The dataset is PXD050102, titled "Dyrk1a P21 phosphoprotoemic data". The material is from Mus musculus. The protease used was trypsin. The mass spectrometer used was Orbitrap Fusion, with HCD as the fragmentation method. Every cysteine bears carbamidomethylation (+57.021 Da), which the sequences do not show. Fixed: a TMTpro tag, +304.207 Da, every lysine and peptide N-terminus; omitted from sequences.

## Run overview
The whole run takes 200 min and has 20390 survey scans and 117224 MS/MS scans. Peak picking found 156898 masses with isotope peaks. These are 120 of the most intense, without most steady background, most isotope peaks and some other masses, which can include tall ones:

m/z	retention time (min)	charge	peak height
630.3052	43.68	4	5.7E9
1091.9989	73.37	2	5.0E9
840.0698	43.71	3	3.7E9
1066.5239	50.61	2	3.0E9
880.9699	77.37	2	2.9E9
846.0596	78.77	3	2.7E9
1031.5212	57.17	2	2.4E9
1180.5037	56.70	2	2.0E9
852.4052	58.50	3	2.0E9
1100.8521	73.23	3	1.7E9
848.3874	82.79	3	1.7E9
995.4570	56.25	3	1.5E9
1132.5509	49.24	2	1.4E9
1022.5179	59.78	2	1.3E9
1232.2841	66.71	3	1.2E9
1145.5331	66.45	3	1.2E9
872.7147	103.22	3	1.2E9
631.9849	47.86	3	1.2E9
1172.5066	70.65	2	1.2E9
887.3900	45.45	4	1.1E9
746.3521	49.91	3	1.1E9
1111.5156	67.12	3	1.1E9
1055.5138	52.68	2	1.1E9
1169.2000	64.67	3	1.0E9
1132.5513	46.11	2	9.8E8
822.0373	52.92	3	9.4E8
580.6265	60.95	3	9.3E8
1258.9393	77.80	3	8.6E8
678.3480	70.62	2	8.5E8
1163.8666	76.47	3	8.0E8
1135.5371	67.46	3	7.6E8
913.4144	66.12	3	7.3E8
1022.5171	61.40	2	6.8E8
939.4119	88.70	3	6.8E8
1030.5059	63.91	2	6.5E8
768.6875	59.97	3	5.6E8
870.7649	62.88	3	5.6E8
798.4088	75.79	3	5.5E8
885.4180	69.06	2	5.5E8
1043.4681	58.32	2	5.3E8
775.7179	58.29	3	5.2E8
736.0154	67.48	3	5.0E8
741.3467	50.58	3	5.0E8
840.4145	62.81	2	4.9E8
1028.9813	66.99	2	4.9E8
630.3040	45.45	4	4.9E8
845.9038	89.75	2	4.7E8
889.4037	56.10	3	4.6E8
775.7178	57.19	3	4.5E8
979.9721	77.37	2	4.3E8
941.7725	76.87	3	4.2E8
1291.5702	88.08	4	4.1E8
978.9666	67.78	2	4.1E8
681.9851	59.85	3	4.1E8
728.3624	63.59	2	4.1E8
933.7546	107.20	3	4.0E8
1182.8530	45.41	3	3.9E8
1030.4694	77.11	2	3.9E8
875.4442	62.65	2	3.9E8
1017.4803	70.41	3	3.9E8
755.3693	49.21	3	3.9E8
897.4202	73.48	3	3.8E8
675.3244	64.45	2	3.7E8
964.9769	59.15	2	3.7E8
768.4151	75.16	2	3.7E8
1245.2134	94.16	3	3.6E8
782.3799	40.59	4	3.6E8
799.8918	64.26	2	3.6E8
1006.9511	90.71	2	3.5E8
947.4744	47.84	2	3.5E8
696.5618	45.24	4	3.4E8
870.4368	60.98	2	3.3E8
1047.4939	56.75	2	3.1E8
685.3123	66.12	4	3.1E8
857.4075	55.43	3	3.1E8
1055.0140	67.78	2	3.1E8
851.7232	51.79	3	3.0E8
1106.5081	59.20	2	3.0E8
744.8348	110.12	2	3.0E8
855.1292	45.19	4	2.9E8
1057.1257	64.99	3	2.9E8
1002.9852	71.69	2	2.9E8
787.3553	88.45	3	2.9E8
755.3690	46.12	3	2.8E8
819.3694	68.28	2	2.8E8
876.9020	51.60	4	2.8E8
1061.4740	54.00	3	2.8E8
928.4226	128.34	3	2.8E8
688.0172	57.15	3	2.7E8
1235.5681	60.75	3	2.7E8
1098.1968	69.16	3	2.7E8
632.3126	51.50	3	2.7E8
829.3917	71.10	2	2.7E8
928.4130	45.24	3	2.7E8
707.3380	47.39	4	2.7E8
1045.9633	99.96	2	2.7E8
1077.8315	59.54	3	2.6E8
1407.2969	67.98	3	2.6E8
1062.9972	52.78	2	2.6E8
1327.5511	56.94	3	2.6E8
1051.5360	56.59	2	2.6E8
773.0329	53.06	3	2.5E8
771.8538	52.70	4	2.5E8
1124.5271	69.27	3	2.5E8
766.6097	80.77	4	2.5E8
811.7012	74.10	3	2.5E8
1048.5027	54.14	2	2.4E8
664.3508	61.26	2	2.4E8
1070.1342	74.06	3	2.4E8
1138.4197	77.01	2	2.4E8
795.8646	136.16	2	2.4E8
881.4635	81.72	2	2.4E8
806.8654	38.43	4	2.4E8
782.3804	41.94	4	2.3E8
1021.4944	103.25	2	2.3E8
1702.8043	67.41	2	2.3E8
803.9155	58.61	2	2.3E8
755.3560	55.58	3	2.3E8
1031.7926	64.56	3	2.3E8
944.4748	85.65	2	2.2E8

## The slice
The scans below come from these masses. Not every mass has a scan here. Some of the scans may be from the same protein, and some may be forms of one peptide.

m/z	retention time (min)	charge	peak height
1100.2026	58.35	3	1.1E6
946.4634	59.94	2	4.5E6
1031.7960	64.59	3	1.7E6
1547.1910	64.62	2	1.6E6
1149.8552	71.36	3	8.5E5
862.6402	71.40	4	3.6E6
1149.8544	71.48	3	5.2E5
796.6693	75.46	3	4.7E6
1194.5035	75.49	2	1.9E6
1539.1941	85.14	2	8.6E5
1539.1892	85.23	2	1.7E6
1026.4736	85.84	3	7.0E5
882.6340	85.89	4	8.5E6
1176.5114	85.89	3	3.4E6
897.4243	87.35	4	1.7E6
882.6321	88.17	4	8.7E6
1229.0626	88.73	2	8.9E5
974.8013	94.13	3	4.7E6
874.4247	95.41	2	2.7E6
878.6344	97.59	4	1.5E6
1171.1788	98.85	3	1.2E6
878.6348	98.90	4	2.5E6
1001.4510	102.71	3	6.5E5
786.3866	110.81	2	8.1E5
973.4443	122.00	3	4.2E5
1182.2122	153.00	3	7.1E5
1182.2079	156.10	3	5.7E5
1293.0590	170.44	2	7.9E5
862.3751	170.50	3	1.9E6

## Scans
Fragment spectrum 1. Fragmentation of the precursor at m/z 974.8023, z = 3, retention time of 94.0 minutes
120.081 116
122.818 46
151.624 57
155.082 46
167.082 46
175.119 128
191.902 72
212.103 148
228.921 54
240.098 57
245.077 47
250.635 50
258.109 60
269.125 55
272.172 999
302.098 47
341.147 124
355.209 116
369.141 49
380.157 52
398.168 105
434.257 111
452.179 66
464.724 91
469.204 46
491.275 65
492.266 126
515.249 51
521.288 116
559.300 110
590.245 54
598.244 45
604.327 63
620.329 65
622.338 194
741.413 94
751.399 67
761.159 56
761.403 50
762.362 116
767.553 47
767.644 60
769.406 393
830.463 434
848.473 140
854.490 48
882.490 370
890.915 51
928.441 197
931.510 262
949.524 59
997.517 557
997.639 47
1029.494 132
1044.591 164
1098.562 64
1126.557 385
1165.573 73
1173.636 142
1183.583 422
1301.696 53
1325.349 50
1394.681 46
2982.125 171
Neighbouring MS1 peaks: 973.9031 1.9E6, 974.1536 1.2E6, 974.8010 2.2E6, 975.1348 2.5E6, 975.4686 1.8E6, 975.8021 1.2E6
Fragment matches:
m/z 272.172: y2
m/z 997.517: b6
m/z 830.463: y7-H3PO4
m/z 1183.583: b8
m/z 769.406: b4
m/z 1126.557: b7
m/z 882.490: b5
m/z 931.510: y8-H3PO4
m/z 928.441: y7
m/z 622.338: b3
m/z 1044.591: y9-H3PO4
m/z 212.103: int PN
m/z 1173.636: y10-H3PO4
m/z 1029.494: y8
m/z 175.119: y1
m/z 492.266: y4-H3PO4
m/z 341.147: int PNE
m/z 120.081: immonium F
m/z 521.288: b2
m/z 355.209: y3-H3PO4
m/z 434.257: b1
m/z 398.168: int EGPN
m/z 741.413: a4
m/z 464.724: y7 2+
m/z 1165.573: b8-H2O
m/z 751.399: b4-H2O
m/z 620.329: y5-H3PO4
m/z 1098.562: a7
m/z 604.327: b3-H2O
m/z 258.109: int EQ
m/z 240.098: int EQ-H2O
m/z 269.125: int GPN
m/z 590.245: y4
m/z 1301.696: y11-H3PO4
m/z 515.249: y8 2+
m/z 854.490: a5
m/z 245.077: int DE
m/z 302.098: int DEG
m/z 155.082: int GP
m/z 1394.681: b10
m/z 469.204: int PNEQ
m/z 598.244: int PNEQE
Suggested sequence: ESTFLDEGPNEQEITPLQHT[Phospho]PR 0.99

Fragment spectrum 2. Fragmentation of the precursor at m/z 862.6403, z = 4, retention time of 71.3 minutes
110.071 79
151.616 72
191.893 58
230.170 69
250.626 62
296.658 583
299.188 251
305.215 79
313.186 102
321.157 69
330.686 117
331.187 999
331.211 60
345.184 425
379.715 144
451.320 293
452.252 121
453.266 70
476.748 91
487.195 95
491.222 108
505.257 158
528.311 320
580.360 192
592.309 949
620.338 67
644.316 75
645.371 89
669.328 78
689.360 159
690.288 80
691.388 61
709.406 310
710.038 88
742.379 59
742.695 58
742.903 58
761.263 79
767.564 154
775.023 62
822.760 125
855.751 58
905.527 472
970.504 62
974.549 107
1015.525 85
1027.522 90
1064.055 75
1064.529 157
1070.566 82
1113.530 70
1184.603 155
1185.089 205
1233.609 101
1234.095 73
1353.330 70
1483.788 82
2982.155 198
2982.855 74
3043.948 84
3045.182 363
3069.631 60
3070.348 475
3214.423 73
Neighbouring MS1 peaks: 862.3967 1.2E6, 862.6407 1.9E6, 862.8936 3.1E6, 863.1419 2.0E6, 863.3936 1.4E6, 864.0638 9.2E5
Fragment matches:
m/z 592.309: b3-H3PO4
m/z 905.527: y5
m/z 709.406: y3
m/z 451.320: y1
m/z 580.360: y2
m/z 689.360: b4-H3PO4
m/z 1064.529: y16-H3PO4 2+
m/z 452.252: b1
m/z 974.549: y6-H3PO4
m/z 1233.609: y20-H3PO4 2+
m/z 1027.522: b8-H3PO4
m/z 1483.788: y10-H3PO4
m/z 690.288: b3
m/z 110.071: immonium H
m/z 305.215: cleaved tag
m/z 669.328: y8 2+
m/z 453.266: y5 2+
m/z 620.338: y8-H3PO4 2+
m/z 970.504: b7-H3PO4
m/z 775.023: y17 3+
m/z 691.388: y3-H2O
Suggested sequence: M[Oxidation]AS[Phospho]PPPSGPPSAAHT[Phospho]PFHQS[Phospho]PVEEK 0.85 or M[Oxidation]AS[Phospho]PPPSGPPS[Phospho]AAHTPFHQS[Phospho]PVEEK 0.15
Too few site-determining ions to place the modification firmly.

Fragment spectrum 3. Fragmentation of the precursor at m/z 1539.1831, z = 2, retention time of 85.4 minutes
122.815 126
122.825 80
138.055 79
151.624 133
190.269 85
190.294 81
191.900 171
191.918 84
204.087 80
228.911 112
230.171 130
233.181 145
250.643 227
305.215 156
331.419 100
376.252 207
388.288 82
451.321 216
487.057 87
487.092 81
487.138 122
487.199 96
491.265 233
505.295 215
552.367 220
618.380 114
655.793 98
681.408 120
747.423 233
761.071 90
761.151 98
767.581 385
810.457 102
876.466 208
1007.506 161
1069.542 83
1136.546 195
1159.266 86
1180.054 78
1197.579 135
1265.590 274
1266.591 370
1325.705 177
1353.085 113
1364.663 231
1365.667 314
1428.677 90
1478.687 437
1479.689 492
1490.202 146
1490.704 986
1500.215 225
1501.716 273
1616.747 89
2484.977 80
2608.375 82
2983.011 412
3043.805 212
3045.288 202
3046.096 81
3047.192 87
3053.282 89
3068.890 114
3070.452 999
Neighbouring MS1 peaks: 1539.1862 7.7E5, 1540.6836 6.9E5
Fragment matches:
m/z 1479.689: y10-H3PO4 iso1
m/z 1478.687: y10-H3PO4
m/z 1266.591: b8 iso1
m/z 1365.667: b9 iso1
m/z 1265.590: b8
m/z 1501.716: b10
m/z 747.423: b4
m/z 1364.663: b9
m/z 552.367: y2
m/z 451.321: y1
m/z 505.295: b2
m/z 876.466: b5
m/z 376.252: b1
m/z 1136.546: b7
m/z 1007.506: b6
m/z 305.215: cleaved tag
m/z 1490.202: precursor-H3PO4 2+
m/z 1197.579: y7
m/z 681.408: y3
m/z 618.380: b3
m/z 810.457: y4
Suggested sequence: AELEEMEEVHPS[Phospho]DEEEEETK 0.99

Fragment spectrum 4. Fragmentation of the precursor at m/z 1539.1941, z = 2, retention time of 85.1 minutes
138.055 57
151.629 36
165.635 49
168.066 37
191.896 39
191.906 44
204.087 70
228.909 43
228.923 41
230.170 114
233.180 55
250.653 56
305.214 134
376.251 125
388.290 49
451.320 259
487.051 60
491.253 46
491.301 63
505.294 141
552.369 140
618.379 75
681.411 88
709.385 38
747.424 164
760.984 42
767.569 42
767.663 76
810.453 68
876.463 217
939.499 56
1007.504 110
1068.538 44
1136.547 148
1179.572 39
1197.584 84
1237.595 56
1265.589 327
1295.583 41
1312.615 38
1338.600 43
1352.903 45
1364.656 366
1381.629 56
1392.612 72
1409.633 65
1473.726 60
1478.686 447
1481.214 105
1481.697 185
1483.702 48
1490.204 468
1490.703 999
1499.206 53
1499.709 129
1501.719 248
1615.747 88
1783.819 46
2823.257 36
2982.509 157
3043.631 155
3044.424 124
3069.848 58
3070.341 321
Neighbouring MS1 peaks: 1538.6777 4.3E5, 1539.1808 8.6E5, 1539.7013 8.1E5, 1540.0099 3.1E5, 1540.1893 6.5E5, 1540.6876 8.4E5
The same precursor as scan 3 and at about the same time. The peaks in common include scan 3's b8, b9, b10, y1, y2, y3, y4 and y7.
Fragment matches:
m/z 1490.703: precursor-H3PO4 2+ iso1
m/z 1490.204: precursor-H3PO4 2+
m/z 1478.686: y10-H3PO4
m/z 1364.656: b9
m/z 1265.589: b8
m/z 451.320: y1
m/z 1501.719: b10
m/z 876.463: b5
m/z 747.424: b4
m/z 1136.547: b7
m/z 505.294: b2
m/z 552.369: y2
m/z 305.214: cleaved tag
m/z 376.251: b1
m/z 1007.504: b6
m/z 681.411: y3
m/z 1615.747: y11-H3PO4
m/z 1197.584: y7
m/z 618.379: b3
m/z 810.453: y4
m/z 1473.726: a10
m/z 1237.595: a8
m/z 939.499: y5
m/z 1381.629: y9-H3PO4
m/z 1483.702: b10-H2O
m/z 1068.538: y6
m/z 1295.583: y8-NH3
m/z 1179.572: y7-H2O
m/z 1312.615: y8
Suggested sequence: AELEEMEEVHPS[Phospho]DEEEEETK 0.99

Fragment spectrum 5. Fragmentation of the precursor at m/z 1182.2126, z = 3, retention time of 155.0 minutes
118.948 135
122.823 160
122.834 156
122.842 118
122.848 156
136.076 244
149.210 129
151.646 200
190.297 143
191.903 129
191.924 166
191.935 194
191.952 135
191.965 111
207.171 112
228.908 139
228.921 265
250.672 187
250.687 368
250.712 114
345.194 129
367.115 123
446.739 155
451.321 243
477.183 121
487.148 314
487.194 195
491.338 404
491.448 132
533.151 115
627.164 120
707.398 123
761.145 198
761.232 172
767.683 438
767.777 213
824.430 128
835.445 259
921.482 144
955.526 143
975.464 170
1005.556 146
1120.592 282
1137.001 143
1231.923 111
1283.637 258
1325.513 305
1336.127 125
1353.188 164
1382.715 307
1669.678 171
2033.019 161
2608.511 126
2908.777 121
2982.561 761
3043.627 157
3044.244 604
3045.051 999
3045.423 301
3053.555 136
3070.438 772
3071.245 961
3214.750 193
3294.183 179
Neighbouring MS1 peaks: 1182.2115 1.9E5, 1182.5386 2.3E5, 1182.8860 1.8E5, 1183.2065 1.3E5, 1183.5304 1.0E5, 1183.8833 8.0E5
Fragment matches:
m/z 1382.715: b10
m/z 1120.592: b8
m/z 835.445: b5
m/z 1283.637: b9
m/z 136.076: immonium Y
m/z 451.321: y1
m/z 1005.556: b7
m/z 824.430: y4
m/z 707.398: b4
Suggested sequence: TEATQGLDYVPSAGTIS[Phospho]PTS[Phospho]S[Phospho]LEEDK 0.10 or TEATQGLDYVPS[Phospho]AGTIS[Phospho]PTSS[Phospho]LEEDK 0.10 or TEATQGLDYVPS[Phospho]AGTIS[Phospho]PTS[Phospho]SLEEDK 0.10 or TEATQGLDYVPSAGT[Phospho]IS[Phospho]PTSS[Phospho]LEEDK 0.05 or anything else 0.65
Too few site-determining ions to place the modification firmly.

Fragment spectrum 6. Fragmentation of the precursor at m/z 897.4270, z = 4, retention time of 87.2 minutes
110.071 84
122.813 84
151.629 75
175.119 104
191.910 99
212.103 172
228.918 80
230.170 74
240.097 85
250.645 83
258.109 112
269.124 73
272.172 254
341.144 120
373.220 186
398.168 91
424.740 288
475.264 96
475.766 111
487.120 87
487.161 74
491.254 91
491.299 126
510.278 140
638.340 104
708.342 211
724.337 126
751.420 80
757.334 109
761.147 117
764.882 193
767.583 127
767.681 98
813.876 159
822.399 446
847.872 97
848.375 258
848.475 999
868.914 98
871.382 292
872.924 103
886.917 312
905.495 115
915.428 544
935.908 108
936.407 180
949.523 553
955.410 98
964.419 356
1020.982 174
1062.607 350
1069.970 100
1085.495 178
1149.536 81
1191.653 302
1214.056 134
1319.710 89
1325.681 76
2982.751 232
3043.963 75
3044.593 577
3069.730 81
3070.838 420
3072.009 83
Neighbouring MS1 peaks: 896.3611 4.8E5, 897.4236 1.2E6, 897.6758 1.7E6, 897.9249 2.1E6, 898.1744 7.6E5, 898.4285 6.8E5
Fragment matches:
m/z 848.475: y7
m/z 949.523: y8
m/z 915.428: b13-H3PO4 2+
m/z 822.399: b11-H3PO4 2+
m/z 964.419: b13 2+
m/z 1062.607: y9
m/z 886.917: b12-H3PO4 2+
m/z 1191.653: y10
m/z 871.382: b11 2+
m/z 424.740: y7 2+
m/z 272.172: y2
m/z 708.342: b9-H3PO4 2+
m/z 764.882: b10-H3PO4 2+
m/z 373.220: y3
m/z 936.407: b12 2+ iso1
m/z 1085.495: b16-H3PO4 2+
m/z 1020.982: b15-H3PO4 2+
m/z 212.103: int PN
m/z 813.876: b10 2+
m/z 510.278: y4
m/z 1214.056: b18-H3PO4 2+
m/z 341.144: int PNE
m/z 258.109: int EQ
m/z 475.766: y8 2+ iso1
m/z 757.334: b9 2+
m/z 935.908: b12 2+
m/z 638.340: y5
m/z 175.119: y1
m/z 872.924: precursor-H3PO4 4+
m/z 1069.970: b15 2+
m/z 955.410: b13-H2O 2+
m/z 475.264: y8 2+
m/z 398.168: int EGPN
m/z 1319.710: y11
m/z 240.097: int EQ-H2O
m/z 110.071: immonium H
m/z 1149.536: b17-H3PO4 2+
m/z 751.420: y6
m/z 269.124: int GPN
Suggested sequence: YS[Phospho]EERESTFLDEGPNEQEITPLQHTPR 0.70 or YSEERES[Phospho]TFLDEGPNEQEITPLQHTPR 0.25 or YSEEREST[Phospho]FLDEGPNEQEITPLQHTPR 0.05
Too few site-determining ions to place the modification firmly.

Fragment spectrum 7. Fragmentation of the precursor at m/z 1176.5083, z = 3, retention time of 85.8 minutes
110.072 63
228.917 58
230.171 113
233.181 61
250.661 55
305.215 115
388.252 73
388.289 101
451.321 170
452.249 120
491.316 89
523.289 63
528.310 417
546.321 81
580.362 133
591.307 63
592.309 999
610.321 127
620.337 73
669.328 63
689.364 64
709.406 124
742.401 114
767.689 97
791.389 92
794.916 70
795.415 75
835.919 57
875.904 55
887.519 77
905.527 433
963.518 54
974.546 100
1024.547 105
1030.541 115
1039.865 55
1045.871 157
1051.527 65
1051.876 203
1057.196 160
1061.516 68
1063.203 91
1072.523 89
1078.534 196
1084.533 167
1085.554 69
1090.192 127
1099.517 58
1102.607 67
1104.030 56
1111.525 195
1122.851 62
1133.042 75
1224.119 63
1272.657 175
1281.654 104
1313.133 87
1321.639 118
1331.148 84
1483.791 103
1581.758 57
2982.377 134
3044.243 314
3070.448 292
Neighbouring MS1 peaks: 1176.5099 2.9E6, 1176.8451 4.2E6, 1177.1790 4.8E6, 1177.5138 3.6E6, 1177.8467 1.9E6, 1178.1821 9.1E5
Fragment matches:
m/z 592.309: b3-H3PO4
m/z 905.527: y5
m/z 451.321: y1
m/z 580.362: y2
m/z 709.406: y3
m/z 452.249: b1
m/z 305.215: cleaved tag
m/z 742.401: y10-H3PO4 2+
m/z 1483.791: y10-H3PO4
m/z 974.546: y6-H3PO4
m/z 791.389: y10 2+
m/z 1072.523: y6
m/z 887.519: y5-H2O
m/z 620.337: y8-H3PO4 2+
m/z 1102.607: y7-H3PO4
m/z 689.364: b4-H3PO4
m/z 523.289: b2
m/z 669.328: y8 2+
m/z 110.072: immonium H
m/z 1581.758: y10
Suggested sequence: M[Oxidation]AS[Phospho]PPPS[Phospho]GPPSAAHT[Phospho]PFHQS[Phospho]PVEEK 0.30 or M[Oxidation]AS[Phospho]PPPSGPPS[Phospho]AAHT[Phospho]PFHQS[Phospho]PVEEK 0.30 or M[Oxidation]ASPPPS[Phospho]GPPS[Phospho]AAHT[Phospho]PFHQS[Phospho]PVEEK 0.25 or M[Oxidation]AS[Phospho]PPPS[Phospho]GPPS[Phospho]AAHTPFHQS[Phospho]PVEEK 0.10
Too few site-determining ions to place the modification firmly.

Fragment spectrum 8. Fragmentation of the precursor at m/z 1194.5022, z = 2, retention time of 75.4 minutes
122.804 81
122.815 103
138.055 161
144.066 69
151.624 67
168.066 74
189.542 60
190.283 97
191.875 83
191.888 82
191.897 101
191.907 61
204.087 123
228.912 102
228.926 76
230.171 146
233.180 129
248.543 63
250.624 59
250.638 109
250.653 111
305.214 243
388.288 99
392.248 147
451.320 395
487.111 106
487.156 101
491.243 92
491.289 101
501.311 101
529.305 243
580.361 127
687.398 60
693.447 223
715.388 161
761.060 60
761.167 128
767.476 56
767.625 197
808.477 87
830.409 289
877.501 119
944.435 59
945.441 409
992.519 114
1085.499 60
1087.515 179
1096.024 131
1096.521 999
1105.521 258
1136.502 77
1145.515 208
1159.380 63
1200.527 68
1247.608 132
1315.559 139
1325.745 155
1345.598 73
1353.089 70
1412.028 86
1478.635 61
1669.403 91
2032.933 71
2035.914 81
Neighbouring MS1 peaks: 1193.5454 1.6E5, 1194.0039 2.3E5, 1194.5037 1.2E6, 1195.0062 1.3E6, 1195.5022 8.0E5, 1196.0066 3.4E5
Fragment matches:
m/z 945.441: b5
m/z 451.320: y1
m/z 830.409: b4
m/z 305.214: cleaved tag
m/z 529.305: b2
m/z 693.447: y3
m/z 1145.515: precursor-H3PO4 2+
m/z 715.388: b3
m/z 392.248: b1
m/z 1315.559: b9-H3PO4
m/z 580.361: y2
m/z 877.501: y5-H3PO4
m/z 992.519: y6-H3PO4
m/z 501.311: a2
m/z 808.477: y4
m/z 1345.598: y9-H3PO4
m/z 1200.527: b8-H3PO4
m/z 687.398: a3
m/z 1085.499: b7-H3PO4
Suggested sequence: SHWDDGT[Phospho]N[Deamidated]DS[Phospho]DLEK 0.90

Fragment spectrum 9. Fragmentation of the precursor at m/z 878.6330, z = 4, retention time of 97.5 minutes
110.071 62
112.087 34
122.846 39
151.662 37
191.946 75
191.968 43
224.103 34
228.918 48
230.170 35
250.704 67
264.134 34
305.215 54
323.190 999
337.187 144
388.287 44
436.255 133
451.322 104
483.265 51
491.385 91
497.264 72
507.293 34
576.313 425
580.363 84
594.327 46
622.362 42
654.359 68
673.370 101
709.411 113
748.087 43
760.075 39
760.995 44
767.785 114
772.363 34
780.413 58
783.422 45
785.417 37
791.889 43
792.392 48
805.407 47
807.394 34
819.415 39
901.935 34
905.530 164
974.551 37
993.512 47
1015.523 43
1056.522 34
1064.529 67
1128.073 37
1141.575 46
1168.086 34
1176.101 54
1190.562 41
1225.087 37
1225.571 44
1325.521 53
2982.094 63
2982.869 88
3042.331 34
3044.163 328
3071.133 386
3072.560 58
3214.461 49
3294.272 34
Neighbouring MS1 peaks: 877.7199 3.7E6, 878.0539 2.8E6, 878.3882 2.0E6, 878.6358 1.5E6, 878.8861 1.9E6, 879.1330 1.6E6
Compared with scan 2, this peptide measures about 63.97 Da heavier. Recurring here: scan 2's y1, y2, y3 and y5.
Fragment matches:
m/z 576.313: b3-H3PO4
m/z 3044.163: b24-NH3
m/z 905.530: y5
m/z 436.255: b1
m/z 709.411: y3
m/z 451.322: y1
m/z 673.370: b4-H3PO4
m/z 580.363: y2
m/z 110.071: immonium H
m/z 305.215: cleaved tag
m/z 974.551: y6-H3PO4
m/z 507.293: b2
Suggested sequence: MAS[Phospho]PPPS[Phospho]GPPSAAHT[Phospho]PFHQS[Phospho]PVEEK 0.50 or MAS[Phospho]PPPSGPPS[Phospho]AAHT[Phospho]PFHQS[Phospho]PVEEK 0.15 or MAS[Phospho]PPPS[Phospho]GPPS[Phospho]AAHTPFHQS[Phospho]PVEEK 0.15 or anything else 0.20
Too few site-determining ions to place the modification firmly.

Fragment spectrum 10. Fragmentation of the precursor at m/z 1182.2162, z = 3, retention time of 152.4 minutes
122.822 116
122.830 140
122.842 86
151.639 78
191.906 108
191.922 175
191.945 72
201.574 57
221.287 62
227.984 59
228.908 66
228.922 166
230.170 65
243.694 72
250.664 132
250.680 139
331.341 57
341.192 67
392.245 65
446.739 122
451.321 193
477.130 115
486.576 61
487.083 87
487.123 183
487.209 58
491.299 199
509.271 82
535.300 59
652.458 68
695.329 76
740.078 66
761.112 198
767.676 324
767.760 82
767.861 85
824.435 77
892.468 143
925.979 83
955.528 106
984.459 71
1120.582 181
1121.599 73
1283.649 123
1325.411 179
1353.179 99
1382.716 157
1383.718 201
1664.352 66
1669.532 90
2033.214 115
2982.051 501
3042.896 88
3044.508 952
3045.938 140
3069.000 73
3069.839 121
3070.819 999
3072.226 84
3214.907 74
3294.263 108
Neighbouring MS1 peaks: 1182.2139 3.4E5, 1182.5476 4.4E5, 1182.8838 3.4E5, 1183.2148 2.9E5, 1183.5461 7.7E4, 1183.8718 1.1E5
Fragment matches:
m/z 1383.718: b10 iso1
m/z 451.321: y1
m/z 1120.582: b8
m/z 1382.716: b10
m/z 892.468: b6
m/z 1283.649: b9
m/z 824.435: y4
m/z 695.329: y9 2+
Suggested sequence: TEATQGLDYVPS[Phospho]AGTIS[Phospho]PTS[Phospho]SLEEDK 0.20 or TEATQGLDYVPS[Phospho]AGTIS[Phospho]PTSS[Phospho]LEEDK 0.15 or TEATQGLDYVPS[Phospho]AGTIS[Phospho]PT[Phospho]SSLEEDK 0.10 or TEATQGLDYVPSAGT[Phospho]IS[Phospho]PTS[Phospho]SLEEDK 0.10 or anything else 0.45
Too few site-determining ions to place the modification firmly.

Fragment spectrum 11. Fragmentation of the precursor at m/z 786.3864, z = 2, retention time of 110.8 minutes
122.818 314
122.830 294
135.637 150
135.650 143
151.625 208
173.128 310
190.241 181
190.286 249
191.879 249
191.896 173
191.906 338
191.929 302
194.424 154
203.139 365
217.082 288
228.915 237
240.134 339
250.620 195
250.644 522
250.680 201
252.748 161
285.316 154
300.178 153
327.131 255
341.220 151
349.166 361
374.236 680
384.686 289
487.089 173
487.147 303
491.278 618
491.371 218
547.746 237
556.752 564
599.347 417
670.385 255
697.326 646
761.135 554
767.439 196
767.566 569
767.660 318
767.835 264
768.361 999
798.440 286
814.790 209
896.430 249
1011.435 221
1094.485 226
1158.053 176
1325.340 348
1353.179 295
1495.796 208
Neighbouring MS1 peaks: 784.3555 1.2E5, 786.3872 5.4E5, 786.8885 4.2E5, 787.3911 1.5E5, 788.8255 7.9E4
Fragment matches:
m/z 768.361: b4
m/z 697.326: b3
m/z 599.347: b3-H3PO4
m/z 203.139: y2
m/z 798.440: b5-H3PO4
m/z 670.385: b4-H3PO4
m/z 896.430: b5
m/z 1094.485: b7-H2O
m/z 1011.435: b6
Suggested sequence: S[Phospho]PQAQDTLGSLA 0.90

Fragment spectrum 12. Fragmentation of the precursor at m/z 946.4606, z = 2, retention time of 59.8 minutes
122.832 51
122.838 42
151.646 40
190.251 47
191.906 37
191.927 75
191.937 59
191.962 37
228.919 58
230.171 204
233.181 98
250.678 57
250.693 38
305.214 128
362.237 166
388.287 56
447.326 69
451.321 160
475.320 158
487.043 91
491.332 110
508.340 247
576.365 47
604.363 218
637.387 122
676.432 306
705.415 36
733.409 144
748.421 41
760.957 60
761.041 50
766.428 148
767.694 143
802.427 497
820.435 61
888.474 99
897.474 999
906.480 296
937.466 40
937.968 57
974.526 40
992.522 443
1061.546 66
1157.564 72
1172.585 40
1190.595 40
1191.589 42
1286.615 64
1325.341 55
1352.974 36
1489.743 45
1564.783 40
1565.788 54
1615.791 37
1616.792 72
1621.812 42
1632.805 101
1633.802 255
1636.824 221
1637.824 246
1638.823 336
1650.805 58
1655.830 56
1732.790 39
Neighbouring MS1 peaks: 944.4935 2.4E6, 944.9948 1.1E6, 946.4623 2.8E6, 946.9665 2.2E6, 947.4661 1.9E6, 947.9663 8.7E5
Fragment matches:
m/z 897.474: precursor-H3PO4 2+
m/z 802.427: b5-H3PO4
m/z 992.522: y6
m/z 508.340: y2
m/z 604.363: b3
m/z 362.237: b1
m/z 451.321: y1
m/z 475.320: b2
m/z 766.428: y4
m/z 733.409: b4
m/z 305.214: cleaved tag
m/z 637.387: y3
m/z 1157.564: b8-H3PO4
m/z 447.326: a2
m/z 1061.546: y7-H3PO4
m/z 1286.615: b9-H3PO4
m/z 937.968: precursor-H2O 2+ iso1
m/z 576.365: a3
m/z 1191.589: y8-H3PO4 iso1
m/z 748.421: y4-H2O
m/z 1190.595: y8-H3PO4
m/z 937.466: precursor-H2O 2+
m/z 705.415: a4
Suggested sequence: GLEES[Phospho]PEEEGK 0.99

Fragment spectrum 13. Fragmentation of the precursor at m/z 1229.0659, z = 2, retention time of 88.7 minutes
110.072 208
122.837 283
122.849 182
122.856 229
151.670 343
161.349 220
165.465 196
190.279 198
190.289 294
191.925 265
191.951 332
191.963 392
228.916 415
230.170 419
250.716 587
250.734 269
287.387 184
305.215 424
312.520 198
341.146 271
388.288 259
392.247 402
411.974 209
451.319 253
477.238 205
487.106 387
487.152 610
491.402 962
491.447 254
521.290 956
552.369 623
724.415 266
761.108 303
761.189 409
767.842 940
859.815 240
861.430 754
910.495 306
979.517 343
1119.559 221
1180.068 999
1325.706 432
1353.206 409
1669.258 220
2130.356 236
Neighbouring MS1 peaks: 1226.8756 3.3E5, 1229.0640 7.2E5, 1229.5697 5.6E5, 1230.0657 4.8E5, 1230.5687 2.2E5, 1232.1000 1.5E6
Fragment matches:
m/z 1180.068: precursor-H3PO4 2+
m/z 521.290: b2
m/z 861.430: b5
m/z 552.369: y2
m/z 305.215: cleaved tag
m/z 392.247: b1
m/z 979.517: y6-H3PO4
m/z 910.495: y5
m/z 341.146: int PQD
m/z 724.415: y4
m/z 451.319: y1
Suggested sequence: SEPQDFQEDS[Phospho]WGDTK 0.99

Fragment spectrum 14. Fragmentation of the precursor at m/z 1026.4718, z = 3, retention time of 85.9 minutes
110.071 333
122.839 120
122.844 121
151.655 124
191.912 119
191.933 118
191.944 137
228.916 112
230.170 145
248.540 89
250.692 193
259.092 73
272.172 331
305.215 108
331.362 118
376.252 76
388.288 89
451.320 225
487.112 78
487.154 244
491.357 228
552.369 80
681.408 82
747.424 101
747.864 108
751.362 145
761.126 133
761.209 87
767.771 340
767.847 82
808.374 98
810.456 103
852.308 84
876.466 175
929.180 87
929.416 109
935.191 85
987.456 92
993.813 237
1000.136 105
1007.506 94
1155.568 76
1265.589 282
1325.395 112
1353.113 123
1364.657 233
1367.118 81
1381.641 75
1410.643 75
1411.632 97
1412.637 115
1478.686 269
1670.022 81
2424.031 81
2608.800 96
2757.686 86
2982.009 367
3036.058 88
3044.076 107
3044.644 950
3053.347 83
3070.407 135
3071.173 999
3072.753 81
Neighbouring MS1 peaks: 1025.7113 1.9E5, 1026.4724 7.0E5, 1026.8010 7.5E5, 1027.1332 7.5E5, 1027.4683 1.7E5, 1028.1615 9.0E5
The same neutral mass as scan 4, in a different charge state. Recurring here: scan 4's b5, b6, b8, b9, y1, y2, y3 and y4.
Fragment matches:
m/z 110.071: immonium H
m/z 1265.589: b8
m/z 1478.686: y10-H3PO4
m/z 1364.657: b9
m/z 451.320: y1
m/z 876.466: b5
m/z 751.362: b10 2+
m/z 305.215: cleaved tag
m/z 810.456: y4
m/z 747.424: b4
m/z 808.374: y11-H3PO4 2+
m/z 1007.506: b6
m/z 681.408: y3
m/z 552.369: y2
m/z 376.252: b1
m/z 1381.641: y9-H3PO4
Suggested sequence: AELEEMEEVHPS[Phospho]DEEEEETK 0.90

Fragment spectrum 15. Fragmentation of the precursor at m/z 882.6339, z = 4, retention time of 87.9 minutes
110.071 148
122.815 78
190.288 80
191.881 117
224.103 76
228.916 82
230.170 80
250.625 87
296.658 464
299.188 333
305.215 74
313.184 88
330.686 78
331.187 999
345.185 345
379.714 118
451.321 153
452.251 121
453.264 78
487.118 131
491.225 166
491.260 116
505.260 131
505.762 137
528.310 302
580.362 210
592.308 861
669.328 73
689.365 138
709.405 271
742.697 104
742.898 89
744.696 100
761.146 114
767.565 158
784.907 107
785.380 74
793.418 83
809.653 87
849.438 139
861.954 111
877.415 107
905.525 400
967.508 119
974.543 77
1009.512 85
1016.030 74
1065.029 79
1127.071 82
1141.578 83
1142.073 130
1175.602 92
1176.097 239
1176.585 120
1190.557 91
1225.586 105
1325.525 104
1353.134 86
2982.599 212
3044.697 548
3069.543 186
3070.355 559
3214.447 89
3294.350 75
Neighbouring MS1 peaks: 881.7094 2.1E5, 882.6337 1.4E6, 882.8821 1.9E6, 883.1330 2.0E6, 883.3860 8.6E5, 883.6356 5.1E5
Fragment matches:
m/z 592.308: b3-H3PO4
m/z 905.525: y5
m/z 709.405: y3
m/z 580.362: y2
m/z 451.321: y1
m/z 110.071: immonium H
m/z 689.365: b4-H3PO4
m/z 452.251: b1
m/z 453.264: y5 2+
m/z 974.543: y6-H3PO4
m/z 305.215: cleaved tag
m/z 669.328: y8 2+
Suggested sequence: M[Oxidation]AS[Phospho]PPPS[Phospho]GPPSAAHT[Phospho]PFHQS[Phospho]PVEEK 0.50 or M[Oxidation]AS[Phospho]PPPSGPPS[Phospho]AAHT[Phospho]PFHQS[Phospho]PVEEK 0.35 or M[Oxidation]AS[Phospho]PPPS[Phospho]GPPS[Phospho]AAHTPFHQS[Phospho]PVEEK 0.05
Too few site-determining ions to place the modification firmly.

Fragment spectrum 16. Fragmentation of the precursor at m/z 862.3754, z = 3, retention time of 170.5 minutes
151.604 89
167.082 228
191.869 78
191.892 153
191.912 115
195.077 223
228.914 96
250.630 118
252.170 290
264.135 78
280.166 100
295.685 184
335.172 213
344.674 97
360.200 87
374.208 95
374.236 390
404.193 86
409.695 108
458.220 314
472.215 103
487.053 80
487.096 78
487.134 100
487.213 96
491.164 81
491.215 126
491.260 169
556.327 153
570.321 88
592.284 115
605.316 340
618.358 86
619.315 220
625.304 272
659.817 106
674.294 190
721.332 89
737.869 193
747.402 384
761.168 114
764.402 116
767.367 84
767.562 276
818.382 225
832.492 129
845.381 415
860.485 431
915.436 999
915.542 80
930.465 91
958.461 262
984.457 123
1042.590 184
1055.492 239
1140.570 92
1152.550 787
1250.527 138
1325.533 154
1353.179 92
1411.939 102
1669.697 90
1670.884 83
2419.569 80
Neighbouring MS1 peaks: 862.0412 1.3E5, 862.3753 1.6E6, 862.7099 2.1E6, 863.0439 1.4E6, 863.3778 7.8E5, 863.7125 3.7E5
Fragment matches:
m/z 915.436: y8
m/z 1152.550: y11-H3PO4
m/z 860.485: b5-H3PO4
m/z 845.381: b4
m/z 747.402: b4-H3PO4
m/z 458.220: y8 2+
m/z 625.304: y12-H3PO4 2+
m/z 958.461: b5
m/z 1055.492: y10-H3PO4
m/z 818.382: y7
m/z 674.294: y12 2+
m/z 1250.527: y11
m/z 984.457: y9-H3PO4
m/z 592.284: y5
m/z 409.695: y7 2+
m/z 472.215: b1
m/z 1140.570: b7-H3PO4
m/z 930.465: a5
m/z 721.332: y6
m/z 360.200: y3
m/z 618.358: b3-H3PO4
Suggested sequence: S[Phospho]PFEIIS[Phospho]PPAS[Phospho]PPEMTGQR 0.99

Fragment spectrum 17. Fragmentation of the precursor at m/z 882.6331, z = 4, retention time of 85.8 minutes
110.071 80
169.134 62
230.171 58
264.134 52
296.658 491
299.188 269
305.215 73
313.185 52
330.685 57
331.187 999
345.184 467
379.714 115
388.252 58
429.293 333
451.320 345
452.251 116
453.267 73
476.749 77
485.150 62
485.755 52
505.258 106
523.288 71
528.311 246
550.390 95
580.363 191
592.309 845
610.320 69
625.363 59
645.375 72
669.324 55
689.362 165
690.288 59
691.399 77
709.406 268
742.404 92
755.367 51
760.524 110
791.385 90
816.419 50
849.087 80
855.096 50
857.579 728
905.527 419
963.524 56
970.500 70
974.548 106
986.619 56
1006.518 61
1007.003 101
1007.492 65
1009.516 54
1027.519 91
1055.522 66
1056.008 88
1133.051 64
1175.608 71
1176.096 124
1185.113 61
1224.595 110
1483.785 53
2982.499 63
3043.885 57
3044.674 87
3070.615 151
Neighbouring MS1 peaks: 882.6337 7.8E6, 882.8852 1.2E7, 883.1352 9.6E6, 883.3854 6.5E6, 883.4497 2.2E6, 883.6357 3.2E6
Relative to scan 2, the neutral mass is about 79.97 Da heavier. Shared peaks include scan 2's b1, b3, y1, y2, y3, y5, y5 2+ and y8 2+.
Fragment matches:
m/z 592.309: b3-H3PO4
m/z 905.527: y5
m/z 451.320: y1
m/z 709.406: y3
m/z 580.363: y2
m/z 689.362: b4-H3PO4
m/z 452.251: b1
m/z 974.548: y6-H3PO4
m/z 742.404: y10-H3PO4 2+
m/z 1027.519: b8-H3PO4
m/z 791.385: y10 2+
m/z 110.071: immonium H
m/z 691.399: y3-H2O
m/z 305.215: cleaved tag
m/z 453.267: y5 2+
m/z 523.288: b2
m/z 970.500: b7-H3PO4
m/z 690.288: b3
m/z 669.324: y8 2+
m/z 1483.785: y10-H3PO4
Suggested sequence: M[Oxidation]AS[Phospho]PPPSGPPS[Phospho]AAHT[Phospho]PFHQS[Phospho]PVEEK 0.99

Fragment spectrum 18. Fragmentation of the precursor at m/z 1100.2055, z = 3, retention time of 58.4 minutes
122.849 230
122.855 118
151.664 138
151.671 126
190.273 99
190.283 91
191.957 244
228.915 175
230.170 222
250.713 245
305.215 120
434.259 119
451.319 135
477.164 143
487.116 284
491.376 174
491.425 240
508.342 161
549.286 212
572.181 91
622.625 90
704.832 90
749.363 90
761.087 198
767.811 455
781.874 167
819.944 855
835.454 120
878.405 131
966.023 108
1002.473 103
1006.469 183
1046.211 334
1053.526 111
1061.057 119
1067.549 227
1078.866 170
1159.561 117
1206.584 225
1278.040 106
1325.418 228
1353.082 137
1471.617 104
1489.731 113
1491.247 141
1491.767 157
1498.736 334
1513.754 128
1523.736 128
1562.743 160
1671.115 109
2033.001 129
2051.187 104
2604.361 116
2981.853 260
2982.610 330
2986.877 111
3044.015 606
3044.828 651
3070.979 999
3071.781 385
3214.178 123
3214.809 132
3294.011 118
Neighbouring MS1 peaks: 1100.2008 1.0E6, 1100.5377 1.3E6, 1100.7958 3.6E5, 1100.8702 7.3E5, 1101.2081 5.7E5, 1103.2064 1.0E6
Fragment matches:
m/z 819.944: b9 2+
m/z 1067.549: precursor-H3PO4 3+
m/z 1206.584: b8
m/z 549.286: b2
m/z 1006.469: b6
m/z 1078.866: precursor-CH4SO 3+
m/z 781.874: y12-H3PO4 2+
m/z 508.342: y2
m/z 1562.743: y12-H3PO4
m/z 477.164: int EEAM[Oxidation]
m/z 451.319: y1
m/z 878.405: b5
m/z 835.454: y5-H3PO4
m/z 305.215: cleaved tag
m/z 434.259: b1
m/z 1053.526: y7-H3PO4
m/z 704.832: y10-H3PO4 2+
m/z 749.363: b4
Suggested sequence: EDAEEQTVKPGPEEAM[Oxidation]S[Phospho]EEGK 0.99

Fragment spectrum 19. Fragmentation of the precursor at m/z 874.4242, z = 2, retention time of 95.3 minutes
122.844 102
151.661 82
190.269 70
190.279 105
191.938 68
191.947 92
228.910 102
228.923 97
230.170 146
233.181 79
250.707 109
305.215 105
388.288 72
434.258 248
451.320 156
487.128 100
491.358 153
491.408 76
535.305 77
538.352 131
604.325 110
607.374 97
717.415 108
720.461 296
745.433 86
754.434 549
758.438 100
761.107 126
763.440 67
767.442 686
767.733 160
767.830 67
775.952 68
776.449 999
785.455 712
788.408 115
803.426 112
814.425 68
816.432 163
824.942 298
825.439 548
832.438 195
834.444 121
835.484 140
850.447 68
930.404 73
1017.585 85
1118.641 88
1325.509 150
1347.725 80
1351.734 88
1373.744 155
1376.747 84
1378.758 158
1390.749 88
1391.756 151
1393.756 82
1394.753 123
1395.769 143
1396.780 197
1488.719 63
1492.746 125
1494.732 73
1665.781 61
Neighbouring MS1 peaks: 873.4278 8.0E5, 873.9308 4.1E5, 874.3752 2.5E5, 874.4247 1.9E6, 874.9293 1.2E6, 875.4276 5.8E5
Fragment matches:
m/z 825.439: precursor-H3PO4 2+
m/z 720.461: y4-H3PO4
m/z 434.258: b1
m/z 832.438: b5-H3PO4
m/z 451.320: y1
m/z 835.484: y5-H3PO4
m/z 538.352: y2
m/z 604.325: b3-H3PO4
m/z 717.415: b4-H3PO4
m/z 305.215: cleaved tag
m/z 607.374: y3-H3PO4
m/z 535.305: b2
Suggested sequence: ETS[Phospho]LDIS[Phospho]SK 0.95

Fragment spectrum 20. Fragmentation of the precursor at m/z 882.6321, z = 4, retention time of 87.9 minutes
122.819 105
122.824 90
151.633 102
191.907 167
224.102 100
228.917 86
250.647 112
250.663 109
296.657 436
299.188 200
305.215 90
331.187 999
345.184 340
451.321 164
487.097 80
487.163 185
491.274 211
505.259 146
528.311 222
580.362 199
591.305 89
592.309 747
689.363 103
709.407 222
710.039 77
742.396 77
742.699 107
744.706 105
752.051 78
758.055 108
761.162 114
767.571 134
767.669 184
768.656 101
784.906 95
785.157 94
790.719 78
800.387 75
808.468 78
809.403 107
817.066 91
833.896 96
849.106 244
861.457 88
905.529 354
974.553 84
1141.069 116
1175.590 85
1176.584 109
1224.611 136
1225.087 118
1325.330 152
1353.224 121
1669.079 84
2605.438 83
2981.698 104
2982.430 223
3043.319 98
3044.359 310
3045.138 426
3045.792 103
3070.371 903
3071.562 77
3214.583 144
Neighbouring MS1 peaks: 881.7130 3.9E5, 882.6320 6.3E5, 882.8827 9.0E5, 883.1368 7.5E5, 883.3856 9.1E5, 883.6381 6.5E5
Fragment matches:
m/z 592.309: b3-H3PO4
m/z 905.529: y5
m/z 709.407: y3
m/z 580.362: y2
m/z 451.321: y1
m/z 689.363: b4-H3PO4
m/z 305.215: cleaved tag
m/z 974.553: y6-H3PO4
m/z 808.468: y4
m/z 742.396: y10-H3PO4 2+
Suggested sequence: M[Oxidation]AS[Phospho]PPPS[Phospho]GPPSAAHT[Phospho]PFHQS[Phospho]PVEEK 0.35 or M[Oxidation]AS[Phospho]PPPSGPPS[Phospho]AAHT[Phospho]PFHQS[Phospho]PVEEK 0.25 or M[Oxidation]AS[Phospho]PPPS[Phospho]GPPS[Phospho]AAHTPFHQS[Phospho]PVEEK 0.25
Too few site-determining ions to place the modification firmly.

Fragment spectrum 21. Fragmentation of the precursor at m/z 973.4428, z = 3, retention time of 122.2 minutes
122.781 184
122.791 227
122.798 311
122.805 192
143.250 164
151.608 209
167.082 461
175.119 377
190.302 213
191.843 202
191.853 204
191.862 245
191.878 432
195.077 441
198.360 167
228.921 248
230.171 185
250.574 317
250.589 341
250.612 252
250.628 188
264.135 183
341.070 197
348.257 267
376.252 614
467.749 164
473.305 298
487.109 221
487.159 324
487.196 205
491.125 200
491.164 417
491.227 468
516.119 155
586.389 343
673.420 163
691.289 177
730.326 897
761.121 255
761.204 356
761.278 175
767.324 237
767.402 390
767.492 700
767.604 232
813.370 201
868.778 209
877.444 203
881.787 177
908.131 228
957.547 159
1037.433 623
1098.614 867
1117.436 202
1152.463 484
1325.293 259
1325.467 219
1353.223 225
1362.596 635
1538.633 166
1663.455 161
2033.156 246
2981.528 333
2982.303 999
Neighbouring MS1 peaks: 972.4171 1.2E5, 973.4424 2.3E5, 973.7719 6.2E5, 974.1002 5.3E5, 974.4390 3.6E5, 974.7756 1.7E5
Fragment matches:
m/z 1098.614: b8-H3PO4
m/z 1037.433: y10
m/z 376.252: b1
m/z 175.119: y1
m/z 586.389: b3
m/z 473.305: b2
m/z 348.257: a1
m/z 691.289: y6
m/z 673.420: b4
Suggested sequence: APISLS[Phospho]QDPS[Phospho]PPLNGSTTSCGPDR 0.85 or anything else 0.15

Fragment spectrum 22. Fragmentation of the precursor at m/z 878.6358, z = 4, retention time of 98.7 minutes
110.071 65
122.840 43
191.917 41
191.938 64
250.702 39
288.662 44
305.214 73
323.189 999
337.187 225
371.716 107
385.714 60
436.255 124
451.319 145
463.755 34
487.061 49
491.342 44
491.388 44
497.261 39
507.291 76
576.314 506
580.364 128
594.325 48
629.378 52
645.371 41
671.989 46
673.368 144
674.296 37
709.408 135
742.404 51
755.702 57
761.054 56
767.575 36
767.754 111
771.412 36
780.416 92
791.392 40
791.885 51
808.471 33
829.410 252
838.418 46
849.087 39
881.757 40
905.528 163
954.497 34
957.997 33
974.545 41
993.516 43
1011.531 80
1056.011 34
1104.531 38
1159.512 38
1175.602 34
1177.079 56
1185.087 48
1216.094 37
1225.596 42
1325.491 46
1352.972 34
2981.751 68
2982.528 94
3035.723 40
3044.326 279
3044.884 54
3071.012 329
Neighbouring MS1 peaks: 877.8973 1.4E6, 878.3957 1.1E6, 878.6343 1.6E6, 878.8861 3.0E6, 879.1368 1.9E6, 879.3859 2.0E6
Compared with scan 17, the neutral mass is about 15.99 Da lighter. Shared peaks include that scan's y1, y2, y3, y5 and y10 2+. Shifted by that mass: that scan's b1 to 436.255, b2 to 507.291, b3 to 674.296.
Fragment matches:
m/z 576.314: b3-H3PO4
m/z 905.528: y5
m/z 451.319: y1
m/z 673.368: b4-H3PO4
m/z 709.408: y3
m/z 580.364: y2
m/z 436.255: b1
m/z 1011.531: b8-H3PO4
m/z 507.291: b2
m/z 305.214: cleaved tag
m/z 110.071: immonium H
m/z 742.404: y10-H3PO4 2+
m/z 974.545: y6-H3PO4
m/z 791.392: y10 2+
m/z 674.296: b3
m/z 954.497: b7-H3PO4
m/z 808.471: y4
Suggested sequence: MAS[Phospho]PPPSGPPS[Phospho]AAHT[Phospho]PFHQS[Phospho]PVEEK 0.98

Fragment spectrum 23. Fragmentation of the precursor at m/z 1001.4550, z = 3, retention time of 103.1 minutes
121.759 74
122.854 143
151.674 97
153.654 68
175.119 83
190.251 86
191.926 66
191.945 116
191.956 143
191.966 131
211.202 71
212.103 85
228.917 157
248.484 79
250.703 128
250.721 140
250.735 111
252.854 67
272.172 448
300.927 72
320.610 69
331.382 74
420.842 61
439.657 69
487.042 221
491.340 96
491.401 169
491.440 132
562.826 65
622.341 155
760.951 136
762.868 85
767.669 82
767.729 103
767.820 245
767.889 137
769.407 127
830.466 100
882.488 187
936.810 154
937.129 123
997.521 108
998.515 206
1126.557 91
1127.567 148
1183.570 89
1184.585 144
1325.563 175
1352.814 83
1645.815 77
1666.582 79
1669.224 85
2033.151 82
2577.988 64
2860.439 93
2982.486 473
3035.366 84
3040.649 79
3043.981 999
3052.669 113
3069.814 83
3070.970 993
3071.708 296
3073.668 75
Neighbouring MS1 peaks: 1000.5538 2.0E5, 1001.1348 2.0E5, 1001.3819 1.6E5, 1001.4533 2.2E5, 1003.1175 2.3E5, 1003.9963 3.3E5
Relative to scan 1, this peptide measures about 79.96 Da heavier. Recurring here: scan 1's b3, b4, b5, b6, b7, b8, y1 and y2.
Fragment matches:
m/z 272.172: y2
m/z 882.488: b5
m/z 622.341: b3
m/z 769.407: b4
m/z 997.521: b6
m/z 830.466: y7-H3PO4
m/z 1126.557: b7
m/z 1183.570: b8
m/z 175.119: y1
Suggested sequence: ESTFLDEGPNEQEIT[Phospho]PLQHT[Phospho]PR 0.90

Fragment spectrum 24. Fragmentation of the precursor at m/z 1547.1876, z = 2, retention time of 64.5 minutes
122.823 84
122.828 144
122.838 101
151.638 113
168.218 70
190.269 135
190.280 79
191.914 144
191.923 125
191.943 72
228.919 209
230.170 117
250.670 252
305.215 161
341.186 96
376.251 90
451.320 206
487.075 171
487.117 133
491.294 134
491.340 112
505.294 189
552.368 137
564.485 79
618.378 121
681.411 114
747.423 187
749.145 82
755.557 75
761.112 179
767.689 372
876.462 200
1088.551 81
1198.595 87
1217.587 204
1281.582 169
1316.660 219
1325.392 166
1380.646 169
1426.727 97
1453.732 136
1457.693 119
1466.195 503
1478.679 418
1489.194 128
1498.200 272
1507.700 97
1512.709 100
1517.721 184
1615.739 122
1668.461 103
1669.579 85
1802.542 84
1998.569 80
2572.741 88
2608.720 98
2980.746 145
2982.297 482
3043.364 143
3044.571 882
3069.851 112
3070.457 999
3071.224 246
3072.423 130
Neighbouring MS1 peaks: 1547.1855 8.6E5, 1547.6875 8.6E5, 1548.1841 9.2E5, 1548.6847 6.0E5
Against scan 14, this peptide measures about 15.97 Da heavier. Recurring here: scan 14's b1, b4, b5, y1, y2 and y3. Shifted by that mass: scan 14's b8 to 1281.582, b9 to 1380.646.
Fragment matches:
m/z 1478.679: y10-H3PO4
m/z 1498.200: precursor-H3PO4 2+
m/z 1316.660: b9-CH4SO
m/z 451.320: y1
m/z 1217.587: b8-CH4SO
m/z 876.462: b5
m/z 505.294: b2
m/z 747.423: b4
m/z 1517.721: b10
m/z 1281.582: b8
m/z 1380.646: b9
m/z 305.215: cleaved tag
m/z 552.368: y2
m/z 1615.739: y11-H3PO4
m/z 618.378: b3
m/z 681.411: y3
m/z 376.251: b1
Suggested sequence: AELEEM[Oxidation]EEVHPS[Phospho]DEEEEETK 0.99

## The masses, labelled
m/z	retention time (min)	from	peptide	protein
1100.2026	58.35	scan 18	EDAEEQTVKPGPEEAM[Oxidation]S[Phospho]EEGK	Map1a
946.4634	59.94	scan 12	GLEES[Phospho]PEEEGK	Map1a
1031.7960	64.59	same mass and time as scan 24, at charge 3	AELEEM[Oxidation]EEVHPS[Phospho]DEEEEETK	Map1a
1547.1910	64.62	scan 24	AELEEM[Oxidation]EEVHPS[Phospho]DEEEEETK	Map1a
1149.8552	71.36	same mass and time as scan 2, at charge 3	M[Oxidation]AS[Phospho]PPPSGPPSAAHT[Phospho]PFHQS[Phospho]PVEEK (site uncertain)	Map1a
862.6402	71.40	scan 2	M[Oxidation]AS[Phospho]PPPSGPPSAAHT[Phospho]PFHQS[Phospho]PVEEK (site uncertain)	Map1a
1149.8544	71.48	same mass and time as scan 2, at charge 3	M[Oxidation]AS[Phospho]PPPSGPPSAAHT[Phospho]PFHQS[Phospho]PVEEK (site uncertain)	Map1a
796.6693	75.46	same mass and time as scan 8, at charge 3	SHWDDGT[Phospho]N[Deamidated]DS[Phospho]DLEK	Map1a
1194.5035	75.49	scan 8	SHWDDGT[Phospho]N[Deamidated]DS[Phospho]DLEK	Map1a
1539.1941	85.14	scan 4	AELEEMEEVHPS[Phospho]DEEEEETK	Map1a
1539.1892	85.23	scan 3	AELEEMEEVHPS[Phospho]DEEEEETK	Map1a
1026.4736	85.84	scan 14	AELEEMEEVHPS[Phospho]DEEEEETK	Map1a
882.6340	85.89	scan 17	M[Oxidation]AS[Phospho]PPPSGPPS[Phospho]AAHT[Phospho]PFHQS[Phospho]PVEEK	Map1a
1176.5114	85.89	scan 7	M[Oxidation]AS[Phospho]PPPS[Phospho]GPPSAAHT[Phospho]PFHQS[Phospho]PVEEK (site uncertain)	Map1a
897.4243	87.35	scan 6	YS[Phospho]EERESTFLDEGPNEQEITPLQHTPR (site uncertain)	Map1a
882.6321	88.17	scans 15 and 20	M[Oxidation]AS[Phospho]PPPS[Phospho]GPPSAAHT[Phospho]PFHQS[Phospho]PVEEK (site uncertain)	Map1a
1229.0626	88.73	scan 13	SEPQDFQEDS[Phospho]WGDTK	Map1a
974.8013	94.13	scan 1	ESTFLDEGPNEQEITPLQHT[Phospho]PR	Map1a
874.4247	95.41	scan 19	ETS[Phospho]LDIS[Phospho]SK	Map1a
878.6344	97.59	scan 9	MAS[Phospho]PPPS[Phospho]GPPSAAHT[Phospho]PFHQS[Phospho]PVEEK (site uncertain)	Map1a
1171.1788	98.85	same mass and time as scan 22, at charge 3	MAS[Phospho]PPPSGPPS[Phospho]AAHT[Phospho]PFHQS[Phospho]PVEEK	Map1a
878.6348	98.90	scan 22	MAS[Phospho]PPPSGPPS[Phospho]AAHT[Phospho]PFHQS[Phospho]PVEEK	Map1a
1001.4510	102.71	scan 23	ESTFLDEGPNEQEIT[Phospho]PLQHT[Phospho]PR	Map1a
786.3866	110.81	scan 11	S[Phospho]PQAQDTLGSLA	Map1a
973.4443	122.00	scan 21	APISLS[Phospho]QDPS[Phospho]PPLNGSTTSCGPDR	Map1a
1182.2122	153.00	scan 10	TEATQGLDYVPS[Phospho]AGTIS[Phospho]PTS[Phospho]SLEEDK (only a guess)	Map1a, if the peptide is right
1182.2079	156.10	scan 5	TEATQGLDYVPSAGTIS[Phospho]PTS[Phospho]S[Phospho]LEEDK (only a guess)	Map1a, if the peptide is right
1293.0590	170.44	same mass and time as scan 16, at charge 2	S[Phospho]PFEIIS[Phospho]PPAS[Phospho]PPEMTGQR	Map1a
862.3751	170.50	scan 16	S[Phospho]PFEIIS[Phospho]PPAS[Phospho]PPEMTGQR	Map1a

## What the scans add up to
- Scans 1, 2, 3, 4, 6, 7, 8, 9, 11, 12, 13, 14, 15, 16, 17, 18, 19, 20, 21, 22, 23 and 24: 12 peptides of Microtubule-associated protein 1A (Map1a, Q9QYR6). These scans cover residues 656-675, 989-1028, 1036-1056, 1062-1073, 1194-1202, 1602-1612, 1693-1719, 1762-1780, 2039-2062 and 2073-2086 of its 2776 residues. Scans 5 and 10 may belong here too.